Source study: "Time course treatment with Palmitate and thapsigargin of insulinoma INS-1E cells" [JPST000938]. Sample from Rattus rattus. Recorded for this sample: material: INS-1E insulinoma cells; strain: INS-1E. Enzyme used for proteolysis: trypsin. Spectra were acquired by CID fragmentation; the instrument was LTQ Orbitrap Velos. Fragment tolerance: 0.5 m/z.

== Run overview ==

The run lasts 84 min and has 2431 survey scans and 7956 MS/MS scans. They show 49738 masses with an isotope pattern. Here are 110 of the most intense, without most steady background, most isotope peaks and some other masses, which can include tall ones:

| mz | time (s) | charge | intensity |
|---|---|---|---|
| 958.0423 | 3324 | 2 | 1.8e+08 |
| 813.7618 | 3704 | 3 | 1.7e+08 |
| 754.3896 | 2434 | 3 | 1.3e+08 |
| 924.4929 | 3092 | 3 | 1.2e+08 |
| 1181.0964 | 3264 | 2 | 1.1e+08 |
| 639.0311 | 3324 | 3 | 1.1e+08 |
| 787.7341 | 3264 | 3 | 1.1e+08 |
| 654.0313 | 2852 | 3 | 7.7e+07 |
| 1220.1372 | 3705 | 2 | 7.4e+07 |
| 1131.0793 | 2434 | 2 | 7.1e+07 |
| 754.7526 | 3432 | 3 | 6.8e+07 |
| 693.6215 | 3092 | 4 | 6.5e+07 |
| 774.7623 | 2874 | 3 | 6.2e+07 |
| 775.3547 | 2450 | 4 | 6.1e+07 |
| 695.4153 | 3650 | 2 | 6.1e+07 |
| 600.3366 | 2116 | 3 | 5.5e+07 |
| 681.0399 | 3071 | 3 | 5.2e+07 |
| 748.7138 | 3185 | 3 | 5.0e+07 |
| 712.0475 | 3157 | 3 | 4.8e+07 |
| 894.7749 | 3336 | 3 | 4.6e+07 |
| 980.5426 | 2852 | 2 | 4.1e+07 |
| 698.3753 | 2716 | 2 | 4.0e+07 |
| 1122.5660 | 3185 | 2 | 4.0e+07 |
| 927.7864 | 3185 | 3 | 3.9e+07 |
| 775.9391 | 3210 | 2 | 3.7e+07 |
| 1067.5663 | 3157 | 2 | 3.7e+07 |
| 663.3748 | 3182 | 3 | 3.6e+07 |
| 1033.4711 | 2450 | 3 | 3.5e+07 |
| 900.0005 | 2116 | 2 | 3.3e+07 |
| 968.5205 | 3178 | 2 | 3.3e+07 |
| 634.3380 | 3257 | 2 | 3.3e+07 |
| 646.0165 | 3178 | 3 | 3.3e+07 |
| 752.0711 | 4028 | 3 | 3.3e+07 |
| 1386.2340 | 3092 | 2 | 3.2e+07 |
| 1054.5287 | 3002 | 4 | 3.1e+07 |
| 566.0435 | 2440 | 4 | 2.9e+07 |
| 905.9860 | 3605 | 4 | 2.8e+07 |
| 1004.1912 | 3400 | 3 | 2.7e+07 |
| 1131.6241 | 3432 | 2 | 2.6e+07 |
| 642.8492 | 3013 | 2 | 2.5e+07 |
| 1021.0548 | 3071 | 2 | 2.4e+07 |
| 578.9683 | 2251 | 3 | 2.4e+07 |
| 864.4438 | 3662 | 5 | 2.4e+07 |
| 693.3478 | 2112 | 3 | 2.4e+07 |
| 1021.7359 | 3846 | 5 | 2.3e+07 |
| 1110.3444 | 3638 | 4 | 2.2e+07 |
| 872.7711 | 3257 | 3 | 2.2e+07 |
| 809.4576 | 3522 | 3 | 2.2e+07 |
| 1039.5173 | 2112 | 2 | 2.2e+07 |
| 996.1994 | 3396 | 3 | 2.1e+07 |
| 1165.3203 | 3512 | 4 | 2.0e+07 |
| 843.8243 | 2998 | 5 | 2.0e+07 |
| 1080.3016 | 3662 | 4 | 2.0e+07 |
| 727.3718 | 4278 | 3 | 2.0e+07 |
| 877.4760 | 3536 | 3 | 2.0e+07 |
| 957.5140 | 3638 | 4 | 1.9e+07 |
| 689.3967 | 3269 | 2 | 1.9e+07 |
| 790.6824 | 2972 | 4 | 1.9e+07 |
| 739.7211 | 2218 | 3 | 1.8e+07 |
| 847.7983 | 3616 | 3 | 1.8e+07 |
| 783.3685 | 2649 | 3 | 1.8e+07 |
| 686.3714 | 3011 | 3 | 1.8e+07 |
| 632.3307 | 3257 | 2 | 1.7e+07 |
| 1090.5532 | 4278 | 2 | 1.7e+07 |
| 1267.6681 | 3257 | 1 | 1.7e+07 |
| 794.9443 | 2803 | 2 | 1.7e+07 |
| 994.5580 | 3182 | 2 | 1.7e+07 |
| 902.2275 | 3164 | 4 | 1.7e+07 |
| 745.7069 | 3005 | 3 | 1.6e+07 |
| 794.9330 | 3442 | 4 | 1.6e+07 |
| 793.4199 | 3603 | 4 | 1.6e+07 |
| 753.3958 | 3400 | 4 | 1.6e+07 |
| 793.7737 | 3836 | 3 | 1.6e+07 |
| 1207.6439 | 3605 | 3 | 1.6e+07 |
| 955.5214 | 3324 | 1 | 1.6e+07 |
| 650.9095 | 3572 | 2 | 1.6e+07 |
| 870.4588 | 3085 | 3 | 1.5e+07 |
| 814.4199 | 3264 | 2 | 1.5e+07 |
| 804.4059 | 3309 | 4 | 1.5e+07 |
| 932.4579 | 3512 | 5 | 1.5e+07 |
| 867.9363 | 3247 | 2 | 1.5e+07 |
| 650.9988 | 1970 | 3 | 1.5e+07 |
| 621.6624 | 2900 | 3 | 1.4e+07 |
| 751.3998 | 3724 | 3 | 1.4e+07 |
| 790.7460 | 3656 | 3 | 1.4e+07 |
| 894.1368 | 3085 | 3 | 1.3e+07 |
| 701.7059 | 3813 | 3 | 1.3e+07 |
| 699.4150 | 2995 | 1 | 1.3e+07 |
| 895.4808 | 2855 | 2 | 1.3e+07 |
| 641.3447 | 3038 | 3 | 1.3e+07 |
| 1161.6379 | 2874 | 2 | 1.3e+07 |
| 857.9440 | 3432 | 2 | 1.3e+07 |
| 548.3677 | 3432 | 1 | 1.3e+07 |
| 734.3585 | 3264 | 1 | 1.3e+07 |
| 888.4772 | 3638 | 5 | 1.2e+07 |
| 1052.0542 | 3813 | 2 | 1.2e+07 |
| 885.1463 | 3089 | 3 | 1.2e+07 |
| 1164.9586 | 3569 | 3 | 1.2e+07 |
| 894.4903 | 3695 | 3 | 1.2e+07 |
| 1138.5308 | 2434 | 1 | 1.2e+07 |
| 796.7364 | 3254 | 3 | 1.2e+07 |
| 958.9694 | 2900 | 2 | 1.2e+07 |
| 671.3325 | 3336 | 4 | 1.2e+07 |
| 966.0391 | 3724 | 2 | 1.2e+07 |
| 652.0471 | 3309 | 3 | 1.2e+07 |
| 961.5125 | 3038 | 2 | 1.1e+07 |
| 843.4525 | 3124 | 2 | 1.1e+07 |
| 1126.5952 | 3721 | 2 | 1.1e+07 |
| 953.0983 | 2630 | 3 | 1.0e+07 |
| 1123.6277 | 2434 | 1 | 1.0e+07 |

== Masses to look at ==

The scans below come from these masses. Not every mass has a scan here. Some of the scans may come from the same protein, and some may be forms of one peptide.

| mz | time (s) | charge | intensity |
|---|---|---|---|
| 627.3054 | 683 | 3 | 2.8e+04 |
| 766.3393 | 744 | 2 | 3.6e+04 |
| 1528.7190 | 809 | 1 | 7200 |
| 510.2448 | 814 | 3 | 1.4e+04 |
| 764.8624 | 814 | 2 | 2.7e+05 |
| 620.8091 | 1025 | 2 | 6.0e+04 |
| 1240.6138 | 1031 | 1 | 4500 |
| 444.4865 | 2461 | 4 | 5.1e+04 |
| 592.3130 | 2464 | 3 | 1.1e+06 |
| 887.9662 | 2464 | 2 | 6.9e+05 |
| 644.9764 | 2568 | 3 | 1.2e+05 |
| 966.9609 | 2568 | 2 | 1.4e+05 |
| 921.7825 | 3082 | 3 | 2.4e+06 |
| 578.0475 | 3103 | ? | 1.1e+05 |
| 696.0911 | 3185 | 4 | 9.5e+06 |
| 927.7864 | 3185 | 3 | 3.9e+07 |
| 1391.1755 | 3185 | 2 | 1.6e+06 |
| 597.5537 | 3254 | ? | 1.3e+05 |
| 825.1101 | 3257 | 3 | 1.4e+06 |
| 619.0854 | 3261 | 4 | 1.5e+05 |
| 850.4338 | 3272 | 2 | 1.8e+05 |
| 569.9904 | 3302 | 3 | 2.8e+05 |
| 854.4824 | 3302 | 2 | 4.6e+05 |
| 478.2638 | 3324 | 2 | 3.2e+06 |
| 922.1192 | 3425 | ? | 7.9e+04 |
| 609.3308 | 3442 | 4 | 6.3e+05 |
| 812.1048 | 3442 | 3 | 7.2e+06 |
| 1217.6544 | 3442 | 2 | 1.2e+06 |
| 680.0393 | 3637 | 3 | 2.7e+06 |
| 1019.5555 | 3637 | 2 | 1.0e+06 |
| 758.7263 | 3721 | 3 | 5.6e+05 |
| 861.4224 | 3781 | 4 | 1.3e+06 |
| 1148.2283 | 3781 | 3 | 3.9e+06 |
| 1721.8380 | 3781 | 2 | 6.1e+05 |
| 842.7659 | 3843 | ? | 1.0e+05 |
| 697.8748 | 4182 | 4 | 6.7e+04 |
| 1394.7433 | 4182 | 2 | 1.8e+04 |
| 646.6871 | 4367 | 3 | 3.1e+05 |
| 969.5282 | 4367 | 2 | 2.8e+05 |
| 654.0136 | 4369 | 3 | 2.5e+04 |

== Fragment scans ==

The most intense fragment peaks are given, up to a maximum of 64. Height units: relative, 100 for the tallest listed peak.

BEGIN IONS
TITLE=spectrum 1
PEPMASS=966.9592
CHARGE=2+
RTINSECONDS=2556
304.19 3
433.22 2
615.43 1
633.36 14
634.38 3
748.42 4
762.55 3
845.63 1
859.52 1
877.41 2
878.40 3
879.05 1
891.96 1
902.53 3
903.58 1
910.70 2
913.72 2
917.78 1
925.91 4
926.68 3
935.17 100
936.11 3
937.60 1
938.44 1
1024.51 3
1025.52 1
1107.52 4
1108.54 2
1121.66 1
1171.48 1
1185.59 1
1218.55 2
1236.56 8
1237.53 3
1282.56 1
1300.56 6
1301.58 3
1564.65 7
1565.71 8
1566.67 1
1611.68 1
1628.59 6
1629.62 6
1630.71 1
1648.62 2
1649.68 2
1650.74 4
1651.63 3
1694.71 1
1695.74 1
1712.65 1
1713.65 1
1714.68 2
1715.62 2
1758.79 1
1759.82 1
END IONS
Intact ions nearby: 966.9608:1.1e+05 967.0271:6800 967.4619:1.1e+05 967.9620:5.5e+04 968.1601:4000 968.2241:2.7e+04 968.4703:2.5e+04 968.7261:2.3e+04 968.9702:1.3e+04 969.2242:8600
Match: (+42.01)-ASK(+304.21)EM(+15.99)FEDTVEER (firm, 99%)
Matched peaks: y2 304.19; y3 433.22; y5 633.36; y5 13C 634.38; y6 748.42; b4 762.55; y7 877.41; y8 1024.51; y8 13C 1025.52; b7 1185.59; b12 1758.79; b12 13C 1759.82

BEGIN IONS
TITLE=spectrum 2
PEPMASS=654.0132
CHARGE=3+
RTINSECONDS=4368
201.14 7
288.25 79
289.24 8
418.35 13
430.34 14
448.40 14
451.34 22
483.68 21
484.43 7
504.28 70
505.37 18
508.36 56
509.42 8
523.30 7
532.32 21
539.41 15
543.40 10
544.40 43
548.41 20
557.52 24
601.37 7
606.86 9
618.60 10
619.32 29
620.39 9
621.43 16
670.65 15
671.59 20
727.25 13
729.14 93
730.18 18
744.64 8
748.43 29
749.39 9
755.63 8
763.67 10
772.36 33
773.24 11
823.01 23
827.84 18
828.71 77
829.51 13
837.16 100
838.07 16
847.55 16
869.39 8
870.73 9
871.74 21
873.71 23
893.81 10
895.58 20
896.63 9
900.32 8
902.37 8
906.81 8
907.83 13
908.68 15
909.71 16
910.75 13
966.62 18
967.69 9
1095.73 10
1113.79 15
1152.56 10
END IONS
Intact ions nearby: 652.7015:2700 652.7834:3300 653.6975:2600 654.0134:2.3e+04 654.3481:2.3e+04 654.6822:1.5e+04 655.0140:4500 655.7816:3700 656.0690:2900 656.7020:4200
Match: (+304.21)-LNLVEAFVEDSELR with a sodium ion in place of a proton (+21.982 Da); the site is not settled (good, 90%)
Matched peaks: y2 288.25; b1 418.35; y4 504.28; y4 13C 505.37; b2 532.32; b7-H2O²⁺ 548.41; b7²⁺ 557.52; y5-H2O 601.37; b8²⁺ 606.86; y5 619.32; y5 13C 620.39; b9²⁺ 671.59; b10²⁺ 729.14; b4 744.64; y6 748.43; y6 13C 749.39; b11²⁺ or y13²⁺ 772.36; b12²⁺ 837.16; y7 847.55; b13²⁺ 893.81; b5 895.58; b5 13C 896.63; b6 966.62; b6 13C 967.69; b7 1113.79

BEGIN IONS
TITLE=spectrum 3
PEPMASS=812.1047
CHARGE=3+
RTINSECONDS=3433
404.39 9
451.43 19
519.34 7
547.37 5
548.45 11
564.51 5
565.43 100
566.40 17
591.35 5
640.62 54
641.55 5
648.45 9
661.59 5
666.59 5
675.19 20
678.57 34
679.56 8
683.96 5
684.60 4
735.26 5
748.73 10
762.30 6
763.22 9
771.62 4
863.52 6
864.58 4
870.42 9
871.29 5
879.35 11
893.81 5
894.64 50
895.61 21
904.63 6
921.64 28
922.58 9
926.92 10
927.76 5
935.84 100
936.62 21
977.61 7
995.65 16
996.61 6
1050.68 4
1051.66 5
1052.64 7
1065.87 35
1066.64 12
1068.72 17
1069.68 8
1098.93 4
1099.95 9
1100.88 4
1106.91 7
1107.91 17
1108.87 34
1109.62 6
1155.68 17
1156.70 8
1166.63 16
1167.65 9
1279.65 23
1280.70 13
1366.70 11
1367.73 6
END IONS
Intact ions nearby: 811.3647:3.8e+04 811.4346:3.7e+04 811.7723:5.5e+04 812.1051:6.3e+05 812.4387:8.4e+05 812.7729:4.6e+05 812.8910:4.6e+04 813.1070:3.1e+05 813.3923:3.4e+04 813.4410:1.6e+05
Match: (+304.21)-VDEFVTGNLSFDQINK(+304.21) (firm, 99%)
Matched peaks: b1 404.39; y1 451.43; b2 519.34; y2-H2O 547.37; y2-NH3 548.45; y2 565.43; y2 13C 566.40; b9²⁺ 640.62; b3 648.45; y3-NH3 661.59; b10-H2O²⁺ 675.19; y3 678.57; y3 13C 679.56; b10²⁺ 683.96; b11-H2O²⁺ 748.73; b13²⁺ 879.35; y5-NH3 904.63; y5 921.64; y5 13C 922.58; b14²⁺ 935.84; b6-H2O 977.61; b6 995.65; b6 13C 996.61; y6-H2O 1050.68; y6-NH3 1051.66; b7 1052.64; y6 1068.72; y6 13C 1069.68; y7 1155.68; y7 13C 1156.70; b8 1166.63; b8 13C 1167.65; b9 1279.65; b9 13C 1280.70; b10 1366.70; b10 13C 1367.73

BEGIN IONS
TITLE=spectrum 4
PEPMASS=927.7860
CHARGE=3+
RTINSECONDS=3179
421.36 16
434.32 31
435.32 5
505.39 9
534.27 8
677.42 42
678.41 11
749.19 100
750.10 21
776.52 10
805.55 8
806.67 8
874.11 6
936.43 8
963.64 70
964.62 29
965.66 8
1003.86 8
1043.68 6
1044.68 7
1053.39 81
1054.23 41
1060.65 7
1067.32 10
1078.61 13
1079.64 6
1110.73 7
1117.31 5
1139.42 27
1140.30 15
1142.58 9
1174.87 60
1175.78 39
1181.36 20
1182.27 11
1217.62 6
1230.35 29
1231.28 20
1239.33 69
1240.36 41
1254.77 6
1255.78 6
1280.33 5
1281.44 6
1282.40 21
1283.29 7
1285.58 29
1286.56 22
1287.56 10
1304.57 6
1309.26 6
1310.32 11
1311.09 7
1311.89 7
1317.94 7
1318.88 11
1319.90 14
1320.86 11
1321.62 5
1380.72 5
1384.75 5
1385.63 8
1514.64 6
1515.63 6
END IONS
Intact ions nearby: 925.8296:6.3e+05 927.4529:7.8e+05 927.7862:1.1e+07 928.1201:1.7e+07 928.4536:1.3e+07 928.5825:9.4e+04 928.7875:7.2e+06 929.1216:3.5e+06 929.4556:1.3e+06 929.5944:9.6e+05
Match: (+304.21)-EAGDVC(+57.02)YADVYRDGTGVVEFVR (firm, 99%)
Matched peaks: y3 421.36; b1 434.32; b1 13C 435.32; b2 505.39; b4 677.42; b4 13C 678.41; y13²⁺ 749.19; b5 776.52; y7 805.55; y14²⁺ 806.67; b6 936.43; y9 963.64; y9 13C 964.62; y18²⁺ 1053.39; y10-H2O 1060.65; b17²⁺ 1067.32; y10 1078.61; y10 13C 1079.64; y19²⁺ 1110.73; y20²⁺ 1139.42; a8 1142.58; y21²⁺ 1174.87; b19²⁺ 1181.36; b20²⁺ 1254.77; b9 1285.58; b9 13C 1286.56; y12-NH3 1380.72; b10 1384.75

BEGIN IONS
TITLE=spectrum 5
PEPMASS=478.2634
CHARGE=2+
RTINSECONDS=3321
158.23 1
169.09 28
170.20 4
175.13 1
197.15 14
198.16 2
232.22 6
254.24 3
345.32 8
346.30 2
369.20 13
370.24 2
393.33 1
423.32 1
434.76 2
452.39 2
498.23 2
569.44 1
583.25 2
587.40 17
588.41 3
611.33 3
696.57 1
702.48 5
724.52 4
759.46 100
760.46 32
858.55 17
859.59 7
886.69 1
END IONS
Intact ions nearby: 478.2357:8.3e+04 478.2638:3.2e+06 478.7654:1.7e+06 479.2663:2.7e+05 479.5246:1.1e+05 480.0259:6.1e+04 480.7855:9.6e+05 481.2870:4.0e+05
Match: none found

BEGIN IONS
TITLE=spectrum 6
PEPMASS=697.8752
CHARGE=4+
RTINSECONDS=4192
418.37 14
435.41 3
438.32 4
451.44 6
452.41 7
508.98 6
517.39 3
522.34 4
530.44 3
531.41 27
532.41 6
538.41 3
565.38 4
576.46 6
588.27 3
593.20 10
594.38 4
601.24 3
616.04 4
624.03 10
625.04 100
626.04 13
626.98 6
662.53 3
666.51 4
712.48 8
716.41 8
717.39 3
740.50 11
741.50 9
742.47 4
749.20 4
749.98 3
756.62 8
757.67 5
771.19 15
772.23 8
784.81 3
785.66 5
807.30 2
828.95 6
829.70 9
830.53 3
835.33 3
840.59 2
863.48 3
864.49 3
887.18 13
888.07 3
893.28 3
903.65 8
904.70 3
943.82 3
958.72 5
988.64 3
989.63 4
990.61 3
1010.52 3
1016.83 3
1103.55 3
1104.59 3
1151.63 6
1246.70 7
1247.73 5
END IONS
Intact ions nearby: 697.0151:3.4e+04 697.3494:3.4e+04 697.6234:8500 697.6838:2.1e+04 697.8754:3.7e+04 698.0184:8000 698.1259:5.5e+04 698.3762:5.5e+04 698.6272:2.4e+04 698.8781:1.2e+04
Match: (+304.21)-ILPQFLDDFFPPQDVM(+15.99)NK(+304.21) (firm, 99%)
Matched peaks: b1 418.37; y1 451.44; b2 531.41; b2 13C 532.41; y2 565.38; b8²⁺ 624.03; y8²⁺ 625.04; y3 712.48; b4 756.62; b4 13C 757.67; b10²⁺ 771.19; y11²⁺ 829.70; y12²⁺ 887.18; b5 903.65; b5 13C 904.70; b14²⁺ 989.63; y7 1151.63; b8 1246.70; b8 13C 1247.73

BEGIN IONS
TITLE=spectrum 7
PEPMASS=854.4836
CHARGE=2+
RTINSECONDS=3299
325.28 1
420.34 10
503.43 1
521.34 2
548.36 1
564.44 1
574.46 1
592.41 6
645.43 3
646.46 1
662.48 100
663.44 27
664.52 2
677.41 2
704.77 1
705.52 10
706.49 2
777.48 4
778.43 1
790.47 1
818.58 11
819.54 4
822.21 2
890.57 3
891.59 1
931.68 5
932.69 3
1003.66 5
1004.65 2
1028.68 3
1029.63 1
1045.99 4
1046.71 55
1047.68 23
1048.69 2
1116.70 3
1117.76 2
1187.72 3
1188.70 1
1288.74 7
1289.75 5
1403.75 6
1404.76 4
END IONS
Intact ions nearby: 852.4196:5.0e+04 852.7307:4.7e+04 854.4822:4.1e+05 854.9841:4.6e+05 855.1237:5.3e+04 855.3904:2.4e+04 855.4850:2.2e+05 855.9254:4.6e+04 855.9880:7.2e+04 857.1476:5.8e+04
Match: (+304.21)-DTALLLDPNIYR (firm, 99%)
Matched peaks: b1 420.34; b2 521.34; a3 564.44; b3 592.41; y5-NH3 645.43; y5-NH3 13C 646.46; y5 662.48; y5 13C 663.44; b4 705.52; b4 13C 706.49; y6 777.48; y6 13C 778.43; b5 818.58; b5 13C 819.54; y7 890.57; y7 13C 891.59; b6 931.68; b6 13C 932.69; y8 1003.66; y8 13C 1004.65; b7-H2O 1028.68; b7 1046.71; b7 13C 1047.68; y9 1116.70; y9 13C 1117.76; y10 1187.72; y10 13C 1188.70; y11 1288.74; y11 13C 1289.75

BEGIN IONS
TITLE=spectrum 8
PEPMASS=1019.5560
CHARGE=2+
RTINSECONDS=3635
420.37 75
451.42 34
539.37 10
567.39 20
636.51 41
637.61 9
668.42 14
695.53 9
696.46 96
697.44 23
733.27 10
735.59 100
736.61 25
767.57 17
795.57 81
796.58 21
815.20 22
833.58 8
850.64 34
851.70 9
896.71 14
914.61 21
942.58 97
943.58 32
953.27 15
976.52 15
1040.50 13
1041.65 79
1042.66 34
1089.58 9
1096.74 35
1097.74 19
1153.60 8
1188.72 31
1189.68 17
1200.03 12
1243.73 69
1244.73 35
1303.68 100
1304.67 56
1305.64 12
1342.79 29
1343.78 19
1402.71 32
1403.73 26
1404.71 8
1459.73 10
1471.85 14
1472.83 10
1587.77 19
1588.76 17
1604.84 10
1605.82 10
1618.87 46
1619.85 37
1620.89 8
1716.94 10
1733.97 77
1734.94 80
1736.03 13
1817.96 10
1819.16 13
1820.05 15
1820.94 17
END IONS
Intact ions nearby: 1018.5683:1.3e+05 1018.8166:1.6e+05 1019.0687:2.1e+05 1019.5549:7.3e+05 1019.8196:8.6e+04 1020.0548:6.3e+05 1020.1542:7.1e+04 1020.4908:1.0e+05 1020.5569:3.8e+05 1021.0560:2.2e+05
Match: (+304.21)-DFEVFVFDVGQK(+304.21) (firm, 99%)
Matched peaks: b1 420.37; y1 451.42; a2 539.37; b2 567.39; y3 636.51; y3 13C 637.61; a3 668.42; b3 696.46; b3 13C 697.44; y4 735.59; a4 767.57; b4 795.57; b4 13C 796.58; y5-NH3 833.58; y5 850.64; y5 13C 851.70; a5 914.61; b5 942.58; b5 13C 943.58; b6 1041.65; b6 13C 1042.66; y7 1096.74; y7 13C 1097.74; b7 1188.72; b7 13C 1189.68; y8 1243.73; y8 13C 1244.73; b8 1303.68; b8 13C 1304.67; y9 1342.79; y9 13C 1343.78; b9 1402.71; b9 13C 1403.73; b10 1459.73; y10 1471.85; y10 13C 1472.83; b11 1587.77; b11 13C 1588.76; y11 1618.87; y11 13C 1619.85

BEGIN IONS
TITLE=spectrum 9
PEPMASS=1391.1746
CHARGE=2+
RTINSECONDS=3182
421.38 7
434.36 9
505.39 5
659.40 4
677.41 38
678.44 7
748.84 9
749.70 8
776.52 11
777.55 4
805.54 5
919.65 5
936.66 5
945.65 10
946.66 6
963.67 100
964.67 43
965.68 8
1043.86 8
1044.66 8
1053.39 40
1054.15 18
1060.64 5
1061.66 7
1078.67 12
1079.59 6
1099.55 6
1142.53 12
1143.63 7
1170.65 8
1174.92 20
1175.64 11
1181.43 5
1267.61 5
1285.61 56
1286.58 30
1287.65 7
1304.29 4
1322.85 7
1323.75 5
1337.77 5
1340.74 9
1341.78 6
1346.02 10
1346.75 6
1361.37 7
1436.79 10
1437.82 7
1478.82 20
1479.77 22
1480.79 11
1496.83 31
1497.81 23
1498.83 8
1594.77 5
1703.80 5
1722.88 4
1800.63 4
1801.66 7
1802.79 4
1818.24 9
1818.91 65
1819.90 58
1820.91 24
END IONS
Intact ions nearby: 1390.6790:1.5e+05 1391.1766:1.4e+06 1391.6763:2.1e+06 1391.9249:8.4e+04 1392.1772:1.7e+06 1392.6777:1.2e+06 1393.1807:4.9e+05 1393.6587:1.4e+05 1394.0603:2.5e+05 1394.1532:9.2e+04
Same neutral mass as scan 4, in a different charge state and at about the same time. Shared peaks include that scan's b9, y3, y7, y9, y10, y13²⁺, y18²⁺ and y21²⁺.
Match: (+304.21)-EAGDVC(+57.02)YADVYRDGTGVVEFVR (firm, 99%)
Matched peaks: y3 421.38; b1 434.36; b2 505.39; b4-H2O 659.40; b4 677.41; b4 13C 678.44; y13²⁺ 748.84; b5 776.52; b5 13C 777.55; y7 805.54; b6 936.66; y9-H2O 945.65; y9 963.67; y9 13C 964.67; y18²⁺ 1053.39; y10-H2O 1060.64; y10-NH3 1061.66; y10 1078.67; y10 13C 1079.59; b7 1099.55; a8 1142.53; b8 1170.65; y21²⁺ 1174.92; b9-H2O 1267.61; b9 1285.61; b9 13C 1286.58; b21²⁺ 1304.29; y13-H2O 1478.82; y13-NH3 1479.77; y13-NH3 13C 1480.79; y13 1496.83; y13 13C 1497.81; y14-NH3 1594.77; b12 1703.80; b13 1818.91; b13 13C 1819.90

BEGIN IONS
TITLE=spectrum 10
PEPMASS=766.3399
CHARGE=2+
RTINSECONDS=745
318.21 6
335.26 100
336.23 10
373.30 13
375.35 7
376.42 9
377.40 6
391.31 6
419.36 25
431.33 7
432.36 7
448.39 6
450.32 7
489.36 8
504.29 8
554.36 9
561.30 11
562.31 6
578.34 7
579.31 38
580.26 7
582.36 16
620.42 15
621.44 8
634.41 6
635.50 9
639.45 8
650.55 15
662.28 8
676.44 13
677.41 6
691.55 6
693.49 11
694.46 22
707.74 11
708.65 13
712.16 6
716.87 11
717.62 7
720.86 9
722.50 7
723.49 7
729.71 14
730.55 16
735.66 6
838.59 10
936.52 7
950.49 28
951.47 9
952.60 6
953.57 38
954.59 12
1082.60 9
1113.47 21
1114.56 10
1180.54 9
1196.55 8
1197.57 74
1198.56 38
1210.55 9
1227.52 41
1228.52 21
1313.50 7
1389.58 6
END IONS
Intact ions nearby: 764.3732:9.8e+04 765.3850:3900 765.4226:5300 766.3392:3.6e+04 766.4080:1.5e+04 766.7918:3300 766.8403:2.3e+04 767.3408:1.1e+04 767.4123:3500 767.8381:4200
Match: (+304.21)-NYGQADEDC(+57.02)R (firm, 99%)
Matched peaks: y2-NH3 318.21; y2 335.26; a1 391.31; b1 419.36; y3 450.32; a2 554.36; y4-H2O 561.30; y4 579.31; y4 13C 580.26; b2 582.36; b3 639.45; y5 694.46; b5 838.59; b6-NH3 936.52; y8 950.49; y8 13C 951.47; b6 953.57; b6 13C 954.59; b7 1082.60; y9 1113.47; y9 13C 1114.56; b8-NH3 1180.54; b8 1197.57; b8 13C 1198.56

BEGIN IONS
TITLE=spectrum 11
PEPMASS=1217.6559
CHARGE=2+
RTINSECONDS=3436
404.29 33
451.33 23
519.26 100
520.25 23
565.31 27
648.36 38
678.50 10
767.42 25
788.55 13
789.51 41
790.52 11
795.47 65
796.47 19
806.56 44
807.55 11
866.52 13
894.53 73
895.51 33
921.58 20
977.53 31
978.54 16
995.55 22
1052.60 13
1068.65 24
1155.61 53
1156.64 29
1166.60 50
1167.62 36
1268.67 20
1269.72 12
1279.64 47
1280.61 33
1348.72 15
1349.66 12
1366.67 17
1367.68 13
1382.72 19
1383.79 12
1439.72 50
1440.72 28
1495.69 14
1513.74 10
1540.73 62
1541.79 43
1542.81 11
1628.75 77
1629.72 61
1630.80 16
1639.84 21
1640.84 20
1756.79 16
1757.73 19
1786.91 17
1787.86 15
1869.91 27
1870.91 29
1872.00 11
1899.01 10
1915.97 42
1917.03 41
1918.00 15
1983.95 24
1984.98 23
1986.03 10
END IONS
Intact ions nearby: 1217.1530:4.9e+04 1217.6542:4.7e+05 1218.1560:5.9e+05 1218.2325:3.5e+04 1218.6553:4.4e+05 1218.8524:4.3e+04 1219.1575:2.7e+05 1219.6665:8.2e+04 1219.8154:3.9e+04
The same neutral mass as scan 3, at another charge and at about the same time. The peaks in common include scan 3's b9, b10, y1, y2, y3, y5, y6 and y7.
Match: (+304.21)-VDEFVTGNLSFDQINK(+304.21) (firm, 99%)
Matched peaks: b1 404.29; y1 451.33; b2 519.26; b2 13C 520.25; y2 565.31; b3 648.36; y3 678.50; a4 767.42; y4-H2O 788.55; b4 795.47; b4 13C 796.47; y4 806.56; y4 13C 807.55; a5 866.52; b5 894.53; b5 13C 895.51; y5 921.58; b6-H2O 977.53; b6-H2O 13C 978.54; b6 995.55; b7 1052.60; y6 1068.65; y7 1155.61; y7 13C 1156.64; b8 1166.60; b8 13C 1167.62; y8 1268.67; y8 13C 1269.72; b9 1279.64; b9 13C 1280.61; b10-H2O 1348.72; b10 1366.67; b10 13C 1367.68; y9 1382.72; y9 13C 1383.79; y10 1439.72; y10 13C 1440.72; b11-H2O 1495.69; b11 1513.74; y11 1540.73; y11 13C 1541.79; b12 1628.75; b12 13C 1629.72; y12 1639.84; y12 13C 1640.84; b13 1756.79; b13 13C 1757.73; y13 1786.91; y13 13C 1787.86; b14 1869.91; b14 13C 1870.91; y14-NH3 1899.01; y14 1915.97; y14 13C 1917.03; b15 1983.95; b15 13C 1984.98

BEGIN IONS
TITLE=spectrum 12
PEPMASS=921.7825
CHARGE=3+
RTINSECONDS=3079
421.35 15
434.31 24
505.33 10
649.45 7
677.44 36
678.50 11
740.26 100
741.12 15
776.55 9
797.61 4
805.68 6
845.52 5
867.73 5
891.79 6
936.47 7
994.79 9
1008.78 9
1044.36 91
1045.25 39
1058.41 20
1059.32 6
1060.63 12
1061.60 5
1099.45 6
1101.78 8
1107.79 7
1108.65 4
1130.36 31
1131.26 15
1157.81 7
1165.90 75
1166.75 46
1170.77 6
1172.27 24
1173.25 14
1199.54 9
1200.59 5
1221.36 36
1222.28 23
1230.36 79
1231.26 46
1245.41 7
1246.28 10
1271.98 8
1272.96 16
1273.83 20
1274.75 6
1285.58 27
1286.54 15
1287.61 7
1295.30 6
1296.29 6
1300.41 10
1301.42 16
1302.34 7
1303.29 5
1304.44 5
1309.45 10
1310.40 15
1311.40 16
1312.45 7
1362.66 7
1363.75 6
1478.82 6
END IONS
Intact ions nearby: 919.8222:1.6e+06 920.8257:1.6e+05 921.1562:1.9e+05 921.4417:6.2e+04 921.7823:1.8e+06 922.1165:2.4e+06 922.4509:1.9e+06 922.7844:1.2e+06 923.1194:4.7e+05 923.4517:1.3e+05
Match: (+304.21)-EAGDVC(+57.02)YADVYRD(-18.01)GTGVVEFVR (tentative, 45%); alternatively (+304.21)-EAGDVC(+57.02)YADVYRDGT(-18.01)GVVEFVR (tentative, 40%)
Positional isomers that this scan does not fully resolve.
Matched peaks (best match): y3 421.35; b1 434.31; b2 505.33; y5 649.45; b4 677.44; b4 13C 678.50; y13²⁺ 740.26; b5 776.55; y14²⁺ 797.61; y7 805.68; b6 936.47; y17²⁺ 994.79; b16²⁺ 1008.78; y18²⁺ 1044.36; b17²⁺ 1058.41; y10 1060.63; y10 13C 1061.60; b7 1099.45; y19²⁺ 1101.78; b18²⁺ 1107.79; y20²⁺ 1130.36; y21²⁺ 1165.90; b8 1170.77; b19²⁺ 1172.27; b9 1285.58; b9 13C 1286.54; b21²⁺ 1295.30; y13 1478.82

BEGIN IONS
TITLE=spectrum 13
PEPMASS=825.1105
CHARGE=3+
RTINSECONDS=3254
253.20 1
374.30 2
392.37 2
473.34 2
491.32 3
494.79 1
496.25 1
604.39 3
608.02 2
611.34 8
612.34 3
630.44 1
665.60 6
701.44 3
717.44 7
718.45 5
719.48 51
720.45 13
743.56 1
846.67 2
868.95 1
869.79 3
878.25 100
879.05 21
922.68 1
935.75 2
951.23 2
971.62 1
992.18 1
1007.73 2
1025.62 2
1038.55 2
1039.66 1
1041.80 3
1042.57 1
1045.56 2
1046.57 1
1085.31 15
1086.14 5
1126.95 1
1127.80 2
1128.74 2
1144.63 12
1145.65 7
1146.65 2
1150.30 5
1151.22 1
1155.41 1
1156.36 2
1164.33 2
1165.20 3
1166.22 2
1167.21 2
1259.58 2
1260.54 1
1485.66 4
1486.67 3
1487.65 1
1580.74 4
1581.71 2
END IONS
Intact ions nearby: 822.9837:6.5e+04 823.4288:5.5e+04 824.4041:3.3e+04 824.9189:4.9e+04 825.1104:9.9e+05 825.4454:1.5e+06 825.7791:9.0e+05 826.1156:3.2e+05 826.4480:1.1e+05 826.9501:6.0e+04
Match: (+304.21)-SVIDLRPEDVAQESGILGDR (firm, 99%)
Matched peaks: b1 392.37; b2 491.32; b3 604.39; b9²⁺ 665.60; b4-H2O 701.44; y7 717.44; b4 719.48; b4 13C 720.45; y16²⁺ 878.25; y19²⁺ 1041.80; y10 1045.56; y10 13C 1046.57; y11 1144.63; y11 13C 1145.65; b19²⁺ 1150.30; y12 1259.58; y12 13C 1260.54; y14 1485.66; y14 13C 1486.67

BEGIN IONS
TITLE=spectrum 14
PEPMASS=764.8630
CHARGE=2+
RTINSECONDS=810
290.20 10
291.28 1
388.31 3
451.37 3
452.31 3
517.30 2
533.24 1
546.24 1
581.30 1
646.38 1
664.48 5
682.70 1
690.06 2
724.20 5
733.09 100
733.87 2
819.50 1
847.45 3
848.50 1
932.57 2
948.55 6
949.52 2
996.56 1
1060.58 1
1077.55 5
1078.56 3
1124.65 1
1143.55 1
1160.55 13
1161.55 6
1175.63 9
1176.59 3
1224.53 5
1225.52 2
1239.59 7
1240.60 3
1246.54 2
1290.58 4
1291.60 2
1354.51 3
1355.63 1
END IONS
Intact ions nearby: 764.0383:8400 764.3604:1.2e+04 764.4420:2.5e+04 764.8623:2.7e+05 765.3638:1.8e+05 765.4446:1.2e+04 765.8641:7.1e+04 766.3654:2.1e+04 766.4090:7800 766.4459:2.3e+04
Match: (+304.21)-M(+15.99)ETSNLQDDR (firm, 99%)
Matched peaks: y2 290.20; y3-NH3 388.31; b1 452.31; y4 533.24; b2 581.30; b3-H2O 664.48; y7 847.45; y7 13C 848.50; y8 948.55; y8 13C 949.52; b6 996.56; y9 1077.55; y9 13C 1078.56; b7 1124.65; b8 1239.59; b8 13C 1240.60; b9 1354.51; b9 13C 1355.63

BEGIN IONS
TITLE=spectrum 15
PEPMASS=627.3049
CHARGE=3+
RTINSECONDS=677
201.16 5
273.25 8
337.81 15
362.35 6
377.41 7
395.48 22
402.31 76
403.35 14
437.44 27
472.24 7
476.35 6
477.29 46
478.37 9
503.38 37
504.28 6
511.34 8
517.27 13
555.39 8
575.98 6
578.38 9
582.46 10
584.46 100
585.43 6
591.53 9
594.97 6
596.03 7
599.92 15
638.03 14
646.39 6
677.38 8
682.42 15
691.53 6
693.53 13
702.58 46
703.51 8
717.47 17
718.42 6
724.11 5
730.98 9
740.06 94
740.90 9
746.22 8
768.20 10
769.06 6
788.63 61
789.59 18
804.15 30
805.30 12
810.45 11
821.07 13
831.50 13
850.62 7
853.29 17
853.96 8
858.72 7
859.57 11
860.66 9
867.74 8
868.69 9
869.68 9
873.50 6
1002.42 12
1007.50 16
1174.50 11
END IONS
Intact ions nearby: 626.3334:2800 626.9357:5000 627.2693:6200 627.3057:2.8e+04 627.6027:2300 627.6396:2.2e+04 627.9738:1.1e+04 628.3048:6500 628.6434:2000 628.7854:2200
Match: (+304.21)-GDEAQSDRAEDGAVR (firm, 99%)
Matched peaks: b1 362.35; y4 402.31; y4 13C 403.35; y8²⁺ 437.44; b2 477.29; b2 13C 478.37; y5 517.27; a3 578.38; b8²⁺ 582.46; y12²⁺ 638.03; y6 646.39; b4 677.38; b10²⁺ 682.42; y13-H2O²⁺ 693.53; y13²⁺ 702.58; y7 717.47; y7 13C 718.42; b11-H2O²⁺ 730.98; b11²⁺ 740.06; b13²⁺ 804.15; b14²⁺ 853.29; y8 873.50; b7 1007.50

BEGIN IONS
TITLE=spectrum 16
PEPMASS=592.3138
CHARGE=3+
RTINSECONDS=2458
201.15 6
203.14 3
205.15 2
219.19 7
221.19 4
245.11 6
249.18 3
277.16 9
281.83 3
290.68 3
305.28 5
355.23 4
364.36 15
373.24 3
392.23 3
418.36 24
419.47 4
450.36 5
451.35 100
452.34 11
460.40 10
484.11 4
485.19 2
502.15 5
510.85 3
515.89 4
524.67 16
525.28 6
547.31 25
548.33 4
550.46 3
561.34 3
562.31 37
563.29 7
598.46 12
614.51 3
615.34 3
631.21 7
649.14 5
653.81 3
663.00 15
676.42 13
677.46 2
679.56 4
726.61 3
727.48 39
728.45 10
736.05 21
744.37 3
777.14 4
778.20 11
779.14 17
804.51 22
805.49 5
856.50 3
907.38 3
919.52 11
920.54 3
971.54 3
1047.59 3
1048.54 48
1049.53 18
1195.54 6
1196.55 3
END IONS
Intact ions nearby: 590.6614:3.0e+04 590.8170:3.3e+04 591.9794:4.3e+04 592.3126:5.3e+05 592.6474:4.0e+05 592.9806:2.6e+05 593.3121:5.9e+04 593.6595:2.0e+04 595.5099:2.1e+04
Match: (+304.21)-LEEQDEFEK(+304.21) (firm, 99%)
Matched peaks: y2²⁺ 290.68; y3²⁺ 364.36; b1 418.36; b1 13C 419.47; y1 451.35; y1 13C 452.34; b5²⁺ 460.40; b6-H2O²⁺ 515.89; b6²⁺ 524.67; b2 547.31; b2 13C 548.33; y6²⁺ 550.46; y2-H2O 562.31; y2-H2O 13C 563.29; b7²⁺ 598.46; b8-H2O²⁺ 653.81; b8²⁺ 663.00; b3 676.42; b3 13C 677.46; y8²⁺ 679.56; y3 727.48; y3 13C 728.45; b4 804.51; b4 13C 805.49; y4 856.50; b5 919.52; b5 13C 920.54; y5 971.54; b6 1048.54; b6 13C 1049.53; b7 1195.54; b7 13C 1196.55

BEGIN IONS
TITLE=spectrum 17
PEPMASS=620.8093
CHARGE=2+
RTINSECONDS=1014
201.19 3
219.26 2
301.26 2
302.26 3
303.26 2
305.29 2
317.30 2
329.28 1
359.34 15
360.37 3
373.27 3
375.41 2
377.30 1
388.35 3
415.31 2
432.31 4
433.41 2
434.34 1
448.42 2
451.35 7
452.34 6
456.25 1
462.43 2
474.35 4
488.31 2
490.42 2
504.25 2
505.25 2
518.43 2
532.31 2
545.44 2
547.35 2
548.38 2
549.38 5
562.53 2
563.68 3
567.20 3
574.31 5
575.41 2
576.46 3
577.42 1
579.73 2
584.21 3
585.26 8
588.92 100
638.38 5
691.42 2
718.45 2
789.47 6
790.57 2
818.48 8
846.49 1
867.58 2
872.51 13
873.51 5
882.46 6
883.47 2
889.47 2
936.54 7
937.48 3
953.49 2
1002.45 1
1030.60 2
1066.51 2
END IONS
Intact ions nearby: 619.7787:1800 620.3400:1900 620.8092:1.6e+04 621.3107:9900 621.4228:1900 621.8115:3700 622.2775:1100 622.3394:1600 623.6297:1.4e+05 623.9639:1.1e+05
Match: (+304.21)-M(+15.99)ADEDALR (firm, 99%)
Matched peaks: y5²⁺ 302.26; y3 359.34; y3 13C 360.37; b1 452.34; y4 474.35; y5-H2O 585.26; b3 638.38; y7 789.47; y7 13C 790.57; b5 882.46; b5 13C 883.47; b6 953.49

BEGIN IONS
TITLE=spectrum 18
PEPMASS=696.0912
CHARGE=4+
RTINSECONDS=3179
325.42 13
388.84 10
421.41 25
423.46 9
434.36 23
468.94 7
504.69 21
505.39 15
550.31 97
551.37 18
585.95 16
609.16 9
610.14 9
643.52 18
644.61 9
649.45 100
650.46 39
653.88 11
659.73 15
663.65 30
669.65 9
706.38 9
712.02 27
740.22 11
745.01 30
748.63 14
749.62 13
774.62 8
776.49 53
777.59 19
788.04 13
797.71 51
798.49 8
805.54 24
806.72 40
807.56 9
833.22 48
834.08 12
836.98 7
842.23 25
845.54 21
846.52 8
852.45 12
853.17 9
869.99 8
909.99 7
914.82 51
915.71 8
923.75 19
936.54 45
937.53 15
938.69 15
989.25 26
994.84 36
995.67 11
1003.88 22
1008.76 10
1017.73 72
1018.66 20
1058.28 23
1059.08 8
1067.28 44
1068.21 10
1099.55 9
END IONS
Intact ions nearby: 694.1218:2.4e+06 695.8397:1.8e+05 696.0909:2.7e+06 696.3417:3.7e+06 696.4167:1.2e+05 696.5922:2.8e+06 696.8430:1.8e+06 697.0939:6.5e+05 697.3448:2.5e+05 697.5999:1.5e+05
Same neutral mass as scan 4, at another charge and at about the same time. Shared peaks include that scan's b1, b2, b5, b6, b17²⁺, y3, y7 and y14²⁺.
Match: (+304.21)-EAGDVC(+57.02)YADVYRDGTGVVEFVR (firm, 99%)
Matched peaks: y5²⁺ 325.42; y3 421.41; b1 434.36; b6²⁺ 468.94; b2 505.39; y4 550.31; y4 13C 551.37; y5 649.45; y5 13C 650.46; b11²⁺ 774.62; b5 776.49; b5 13C 777.59; y7 805.54; y14²⁺ 806.72; y15²⁺ 842.23; b12²⁺ 852.45; b13²⁺ 909.99; y16²⁺ 923.75; b6 936.54; b6 13C 937.53; b14²⁺ 938.69; b15²⁺ 989.25; y17²⁺ 1003.88; b16²⁺ 1017.73; b17²⁺ 1067.28; b7 1099.55

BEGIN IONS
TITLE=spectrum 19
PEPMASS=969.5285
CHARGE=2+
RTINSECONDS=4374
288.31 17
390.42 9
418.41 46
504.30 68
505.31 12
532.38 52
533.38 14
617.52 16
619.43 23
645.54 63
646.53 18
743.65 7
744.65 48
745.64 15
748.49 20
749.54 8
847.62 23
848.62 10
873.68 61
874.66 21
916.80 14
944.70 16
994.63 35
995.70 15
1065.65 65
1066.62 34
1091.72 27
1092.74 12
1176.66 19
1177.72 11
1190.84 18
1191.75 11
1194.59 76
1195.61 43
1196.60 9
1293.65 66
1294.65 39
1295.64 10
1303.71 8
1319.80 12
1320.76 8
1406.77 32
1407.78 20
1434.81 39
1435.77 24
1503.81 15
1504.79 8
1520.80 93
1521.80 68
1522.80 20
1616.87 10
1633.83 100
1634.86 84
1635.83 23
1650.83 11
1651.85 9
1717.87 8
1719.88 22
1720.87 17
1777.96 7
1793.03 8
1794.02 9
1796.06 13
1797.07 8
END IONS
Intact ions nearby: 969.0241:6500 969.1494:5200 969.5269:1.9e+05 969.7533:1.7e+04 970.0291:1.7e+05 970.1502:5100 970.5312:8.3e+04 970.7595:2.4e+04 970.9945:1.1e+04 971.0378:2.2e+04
Relative to scan 2, the neutral mass is about 21.98 Da lighter. The peaks in common include scan 2's b1, b2, b4, y2, y4, y5, y6 and y7. Moved by the same mass: that scan's b5 to 873.68, b6 to 944.70, b7 to 1091.72.
Match: (+304.21)-LNLVEAFVEDSELR (firm, 99%)
Matched peaks: y2 288.31; a1 390.42; b1 418.41; y4 504.30; y4 13C 505.31; b2 532.38; a3 617.52; y5 619.43; b3 645.54; b3 13C 646.53; b4 744.65; b4 13C 745.64; y6 748.49; y6 13C 749.54; y7 847.62; y7 13C 848.62; b5 873.68; b5 13C 874.66; b6 944.70; y8 994.63; y8 13C 995.70; y9 1065.65; y9 13C 1066.62; b7 1091.72; b7 13C 1092.74; y10-H2O 1176.66; y10-H2O 13C 1177.72; b8 1190.84; b8 13C 1191.75; y10 1194.59; y10 13C 1195.61; y11 1293.65; y11 13C 1294.65; b9 1319.80; b9 13C 1320.76; y12 1406.77; y12 13C 1407.78; b10 1434.81; b10 13C 1435.77; y13-NH3 or b11-H2O 1503.81; y13 1520.80; b12 1650.83; b12 13C 1651.85

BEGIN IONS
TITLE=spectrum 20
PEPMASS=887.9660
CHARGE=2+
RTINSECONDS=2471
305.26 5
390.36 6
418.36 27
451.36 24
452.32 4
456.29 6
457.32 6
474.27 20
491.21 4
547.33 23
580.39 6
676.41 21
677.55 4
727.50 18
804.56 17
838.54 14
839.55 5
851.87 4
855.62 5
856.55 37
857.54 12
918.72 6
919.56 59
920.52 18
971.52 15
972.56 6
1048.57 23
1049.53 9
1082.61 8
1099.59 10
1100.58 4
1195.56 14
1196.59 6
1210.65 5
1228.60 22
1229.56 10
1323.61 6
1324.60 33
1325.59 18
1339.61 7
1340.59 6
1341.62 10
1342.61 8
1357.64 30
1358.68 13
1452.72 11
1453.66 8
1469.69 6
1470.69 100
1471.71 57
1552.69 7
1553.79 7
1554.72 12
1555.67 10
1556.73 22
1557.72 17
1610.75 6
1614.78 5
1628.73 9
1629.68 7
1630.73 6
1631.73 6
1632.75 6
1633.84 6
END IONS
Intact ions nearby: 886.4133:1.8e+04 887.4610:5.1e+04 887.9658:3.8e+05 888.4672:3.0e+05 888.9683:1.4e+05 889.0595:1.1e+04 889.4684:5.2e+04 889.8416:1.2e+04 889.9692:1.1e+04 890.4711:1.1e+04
The same neutral mass as scan 16, at another charge and at about the same time. Recurring here: that scan's b4, b5, b6, b7, y1, y3, y4 and y5.
Match: (+304.21)-LEEQDEFEK(+304.21) (firm, 99%)
Matched peaks: a1 390.36; b1 418.36; y1 451.36; y1 13C 452.32; b2 547.33; y2 580.39; b3 676.41; b3 13C 677.55; y3 727.50; b4 804.56; y4-H2O 838.54; y4 856.55; y4 13C 857.54; b5 919.56; b5 13C 920.52; y5 971.52; y5 13C 972.56; b6 1048.57; b6 13C 1049.53; y6-NH3 1082.61; y6 1099.59; y6 13C 1100.58; b7 1195.56; b7 13C 1196.59; y7-H2O 1210.65; y7 1228.60; y7 13C 1229.56; b8 1324.60; b8 13C 1325.59; y8-H2O 1339.61; y8 1357.64; y8 13C 1358.68

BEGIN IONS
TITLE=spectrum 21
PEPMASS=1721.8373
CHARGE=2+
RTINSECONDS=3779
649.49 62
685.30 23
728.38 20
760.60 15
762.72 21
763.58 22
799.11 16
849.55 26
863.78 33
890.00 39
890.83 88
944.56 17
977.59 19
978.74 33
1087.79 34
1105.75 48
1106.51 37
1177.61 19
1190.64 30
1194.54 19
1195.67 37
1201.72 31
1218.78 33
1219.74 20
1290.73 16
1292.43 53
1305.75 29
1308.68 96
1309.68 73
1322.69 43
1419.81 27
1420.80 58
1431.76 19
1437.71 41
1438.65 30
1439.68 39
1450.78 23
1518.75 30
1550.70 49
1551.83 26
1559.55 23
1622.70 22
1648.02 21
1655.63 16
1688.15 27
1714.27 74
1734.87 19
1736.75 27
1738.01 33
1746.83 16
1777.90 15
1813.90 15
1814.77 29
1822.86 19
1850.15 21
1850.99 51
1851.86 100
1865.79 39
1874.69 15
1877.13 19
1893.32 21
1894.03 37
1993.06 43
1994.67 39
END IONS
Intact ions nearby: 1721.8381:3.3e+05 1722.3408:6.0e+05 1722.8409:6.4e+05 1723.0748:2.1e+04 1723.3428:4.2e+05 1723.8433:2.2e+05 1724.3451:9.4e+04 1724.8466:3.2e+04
Match: (+304.21)-SQELQSQLSQC(+57.02)NNALENSEELLEFATR (firm, 99%)
Matched peaks: b3 649.49; b4 762.72; y7 849.55; b6 977.59; y8 978.74; b7-H2O 1087.79; b7 1105.75; y10-NH3 1177.61; y10 1194.54; b8-NH3 1201.72; b8 1218.78; b8 13C 1219.74; y11-H2O 1290.73; b9 1305.75; y11 1308.68; y11 13C 1309.68; y12-H2O 1419.81; y12 1437.71; y12 13C 1438.65; y13 1550.70; y13 13C 1551.83; y16 1850.15

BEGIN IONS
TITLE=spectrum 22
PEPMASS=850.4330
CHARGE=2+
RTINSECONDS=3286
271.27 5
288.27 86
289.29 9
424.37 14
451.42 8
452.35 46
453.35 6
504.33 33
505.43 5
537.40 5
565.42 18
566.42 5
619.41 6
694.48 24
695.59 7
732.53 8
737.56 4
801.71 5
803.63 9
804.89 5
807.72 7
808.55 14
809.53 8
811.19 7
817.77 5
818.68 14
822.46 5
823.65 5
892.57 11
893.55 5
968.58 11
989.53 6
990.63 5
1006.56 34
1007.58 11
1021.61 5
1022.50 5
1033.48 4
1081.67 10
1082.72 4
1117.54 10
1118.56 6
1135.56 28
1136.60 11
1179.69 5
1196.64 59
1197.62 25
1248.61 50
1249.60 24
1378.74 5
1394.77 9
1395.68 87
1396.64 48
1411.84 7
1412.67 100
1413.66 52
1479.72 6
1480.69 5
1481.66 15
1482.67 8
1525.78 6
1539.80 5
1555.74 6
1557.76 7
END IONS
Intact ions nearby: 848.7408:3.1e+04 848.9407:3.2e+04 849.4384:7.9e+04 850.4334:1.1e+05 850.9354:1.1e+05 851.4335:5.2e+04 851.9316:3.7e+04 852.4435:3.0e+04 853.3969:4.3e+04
Match: (+304.21)-FLENC(+57.02)LDTDLR (firm, 99%)
Matched peaks: y2-NH3 271.27; y2 288.27; a1 424.37; b1 452.35; b1 13C 453.35; y4 504.33; y4 13C 505.43; a2 537.40; b2 565.42; b2 13C 566.42; y5 619.41; b3 694.48; b3 13C 695.59; y6 732.53; b4 808.55; b4 13C 809.53; y7 892.57; y7 13C 893.55; b5 968.58; y8-NH3 989.53; y8-NH3 13C 990.63; y8 1006.56; y8 13C 1007.58; b6 1081.67; b6 13C 1082.72; y9-H2O 1117.54; y9 1135.56; y9 13C 1136.60; b7-NH3 1179.69; b7 1196.64; b7 13C 1197.62; y10 1248.61; y10 13C 1249.60; b9-H2O 1394.77; b9-NH3 1395.68; b9-NH3 13C 1396.64; b9 1412.67; b9 13C 1413.66; b10 1525.78

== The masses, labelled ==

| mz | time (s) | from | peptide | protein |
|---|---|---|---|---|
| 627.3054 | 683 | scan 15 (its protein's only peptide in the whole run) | (+304.21)-GDEAQSDRAEDGAVR | Mpp1 (rests on one peptide) |
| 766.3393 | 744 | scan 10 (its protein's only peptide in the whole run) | (+304.21)-NYGQADEDC(+57.02)R | Helz (rests on one peptide) |
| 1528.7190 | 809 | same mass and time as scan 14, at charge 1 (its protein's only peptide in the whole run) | (+304.21)-M(+15.99)ETSNLQDDR | Phf3 (rests on one peptide) |
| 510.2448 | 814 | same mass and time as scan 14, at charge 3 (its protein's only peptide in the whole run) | (+304.21)-M(+15.99)ETSNLQDDR | Phf3 (rests on one peptide) |
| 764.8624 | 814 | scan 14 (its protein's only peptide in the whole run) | (+304.21)-M(+15.99)ETSNLQDDR | Phf3 (rests on one peptide) |
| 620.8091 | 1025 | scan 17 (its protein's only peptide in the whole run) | (+304.21)-M(+15.99)ADEDALR | Rnf20 (rests on one peptide) |
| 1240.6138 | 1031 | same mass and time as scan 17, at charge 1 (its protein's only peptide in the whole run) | (+304.21)-M(+15.99)ADEDALR | Rnf20 (rests on one peptide) |
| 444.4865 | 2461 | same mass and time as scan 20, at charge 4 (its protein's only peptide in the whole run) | (+304.21)-LEEQDEFEK(+304.21) | Sacm1l (rests on one peptide) |
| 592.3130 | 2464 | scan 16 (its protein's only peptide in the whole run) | (+304.21)-LEEQDEFEK(+304.21) | Sacm1l (rests on one peptide) |
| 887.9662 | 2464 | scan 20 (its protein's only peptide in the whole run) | (+304.21)-LEEQDEFEK(+304.21) | Sacm1l (rests on one peptide) |
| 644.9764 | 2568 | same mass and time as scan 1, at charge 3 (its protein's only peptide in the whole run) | (+42.01)-ASK(+304.21)EM(+15.99)FEDTVEER | Rbbp7 (rests on one peptide) |
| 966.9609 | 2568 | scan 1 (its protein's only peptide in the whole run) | (+42.01)-ASK(+304.21)EM(+15.99)FEDTVEER | Rbbp7 (rests on one peptide) |
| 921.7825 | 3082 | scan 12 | (+304.21)-EAGDVC(+57.02)YADVYRD(-18.01)GTGVVEFVR (site uncertain) | Srsf1 |
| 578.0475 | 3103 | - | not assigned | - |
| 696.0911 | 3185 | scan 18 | (+304.21)-EAGDVC(+57.02)YADVYRDGTGVVEFVR | Srsf1 |
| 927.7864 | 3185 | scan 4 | (+304.21)-EAGDVC(+57.02)YADVYRDGTGVVEFVR | Srsf1 |
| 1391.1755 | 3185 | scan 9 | (+304.21)-EAGDVC(+57.02)YADVYRDGTGVVEFVR | Srsf1 |
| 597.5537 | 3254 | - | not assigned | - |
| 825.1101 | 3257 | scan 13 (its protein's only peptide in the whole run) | (+304.21)-SVIDLRPEDVAQESGILGDR | Sytl4 (rests on one peptide) |
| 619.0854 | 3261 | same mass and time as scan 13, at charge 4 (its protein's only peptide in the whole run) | (+304.21)-SVIDLRPEDVAQESGILGDR | Sytl4 (rests on one peptide) |
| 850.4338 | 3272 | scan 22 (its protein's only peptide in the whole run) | (+304.21)-FLENC(+57.02)LDTDLR | Foxred2 (rests on one peptide) |
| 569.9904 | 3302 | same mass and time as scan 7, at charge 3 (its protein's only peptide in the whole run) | (+304.21)-DTALLLDPNIYR | Aebp2 (rests on one peptide) |
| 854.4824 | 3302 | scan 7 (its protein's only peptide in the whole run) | (+304.21)-DTALLLDPNIYR | Aebp2 (rests on one peptide) |
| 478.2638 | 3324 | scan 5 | not assigned | - |
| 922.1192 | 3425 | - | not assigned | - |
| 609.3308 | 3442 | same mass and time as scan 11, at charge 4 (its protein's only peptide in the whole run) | (+304.21)-VDEFVTGNLSFDQINK(+304.21) | Adh5 (rests on one peptide) |
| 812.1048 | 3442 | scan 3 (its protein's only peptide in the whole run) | (+304.21)-VDEFVTGNLSFDQINK(+304.21) | Adh5 (rests on one peptide) |
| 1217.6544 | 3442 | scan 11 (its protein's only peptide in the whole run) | (+304.21)-VDEFVTGNLSFDQINK(+304.21) | Adh5 (rests on one peptide) |
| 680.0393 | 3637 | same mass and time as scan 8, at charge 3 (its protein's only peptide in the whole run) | (+304.21)-DFEVFVFDVGQK(+304.21) | Ctbs (rests on one peptide) |
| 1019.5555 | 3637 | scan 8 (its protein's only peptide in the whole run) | (+304.21)-DFEVFVFDVGQK(+304.21) | Ctbs (rests on one peptide) |
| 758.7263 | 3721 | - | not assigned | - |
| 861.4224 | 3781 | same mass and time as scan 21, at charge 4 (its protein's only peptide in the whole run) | (+304.21)-SQELQSQLSQC(+57.02)NNALENSEELLEFATR | Fsd1l (rests on one peptide) |
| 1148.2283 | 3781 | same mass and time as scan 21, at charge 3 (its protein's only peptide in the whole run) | (+304.21)-SQELQSQLSQC(+57.02)NNALENSEELLEFATR | Fsd1l (rests on one peptide) |
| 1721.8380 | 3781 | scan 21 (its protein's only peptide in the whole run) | (+304.21)-SQELQSQLSQC(+57.02)NNALENSEELLEFATR | Fsd1l (rests on one peptide) |
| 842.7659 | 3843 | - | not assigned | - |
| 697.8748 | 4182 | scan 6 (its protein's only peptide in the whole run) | (+304.21)-ILPQFLDDFFPPQDVM(+15.99)NK(+304.21) | Htt (rests on one peptide) |
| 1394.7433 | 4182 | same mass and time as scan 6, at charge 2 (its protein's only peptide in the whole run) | (+304.21)-ILPQFLDDFFPPQDVM(+15.99)NK(+304.21) | Htt (rests on one peptide) |
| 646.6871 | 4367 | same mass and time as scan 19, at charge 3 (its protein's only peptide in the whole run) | (+304.21)-LNLVEAFVEDSELR | Msh2 (rests on one peptide) |
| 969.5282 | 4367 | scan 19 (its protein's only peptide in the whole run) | (+304.21)-LNLVEAFVEDSELR | Msh2 (rests on one peptide) |
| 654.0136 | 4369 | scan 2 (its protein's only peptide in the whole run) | (+304.21)-LNLVEAFVEDSELR with a sodium ion in place of a proton (+21.982 Da); the site is not settled | Msh2 (rests on one peptide) |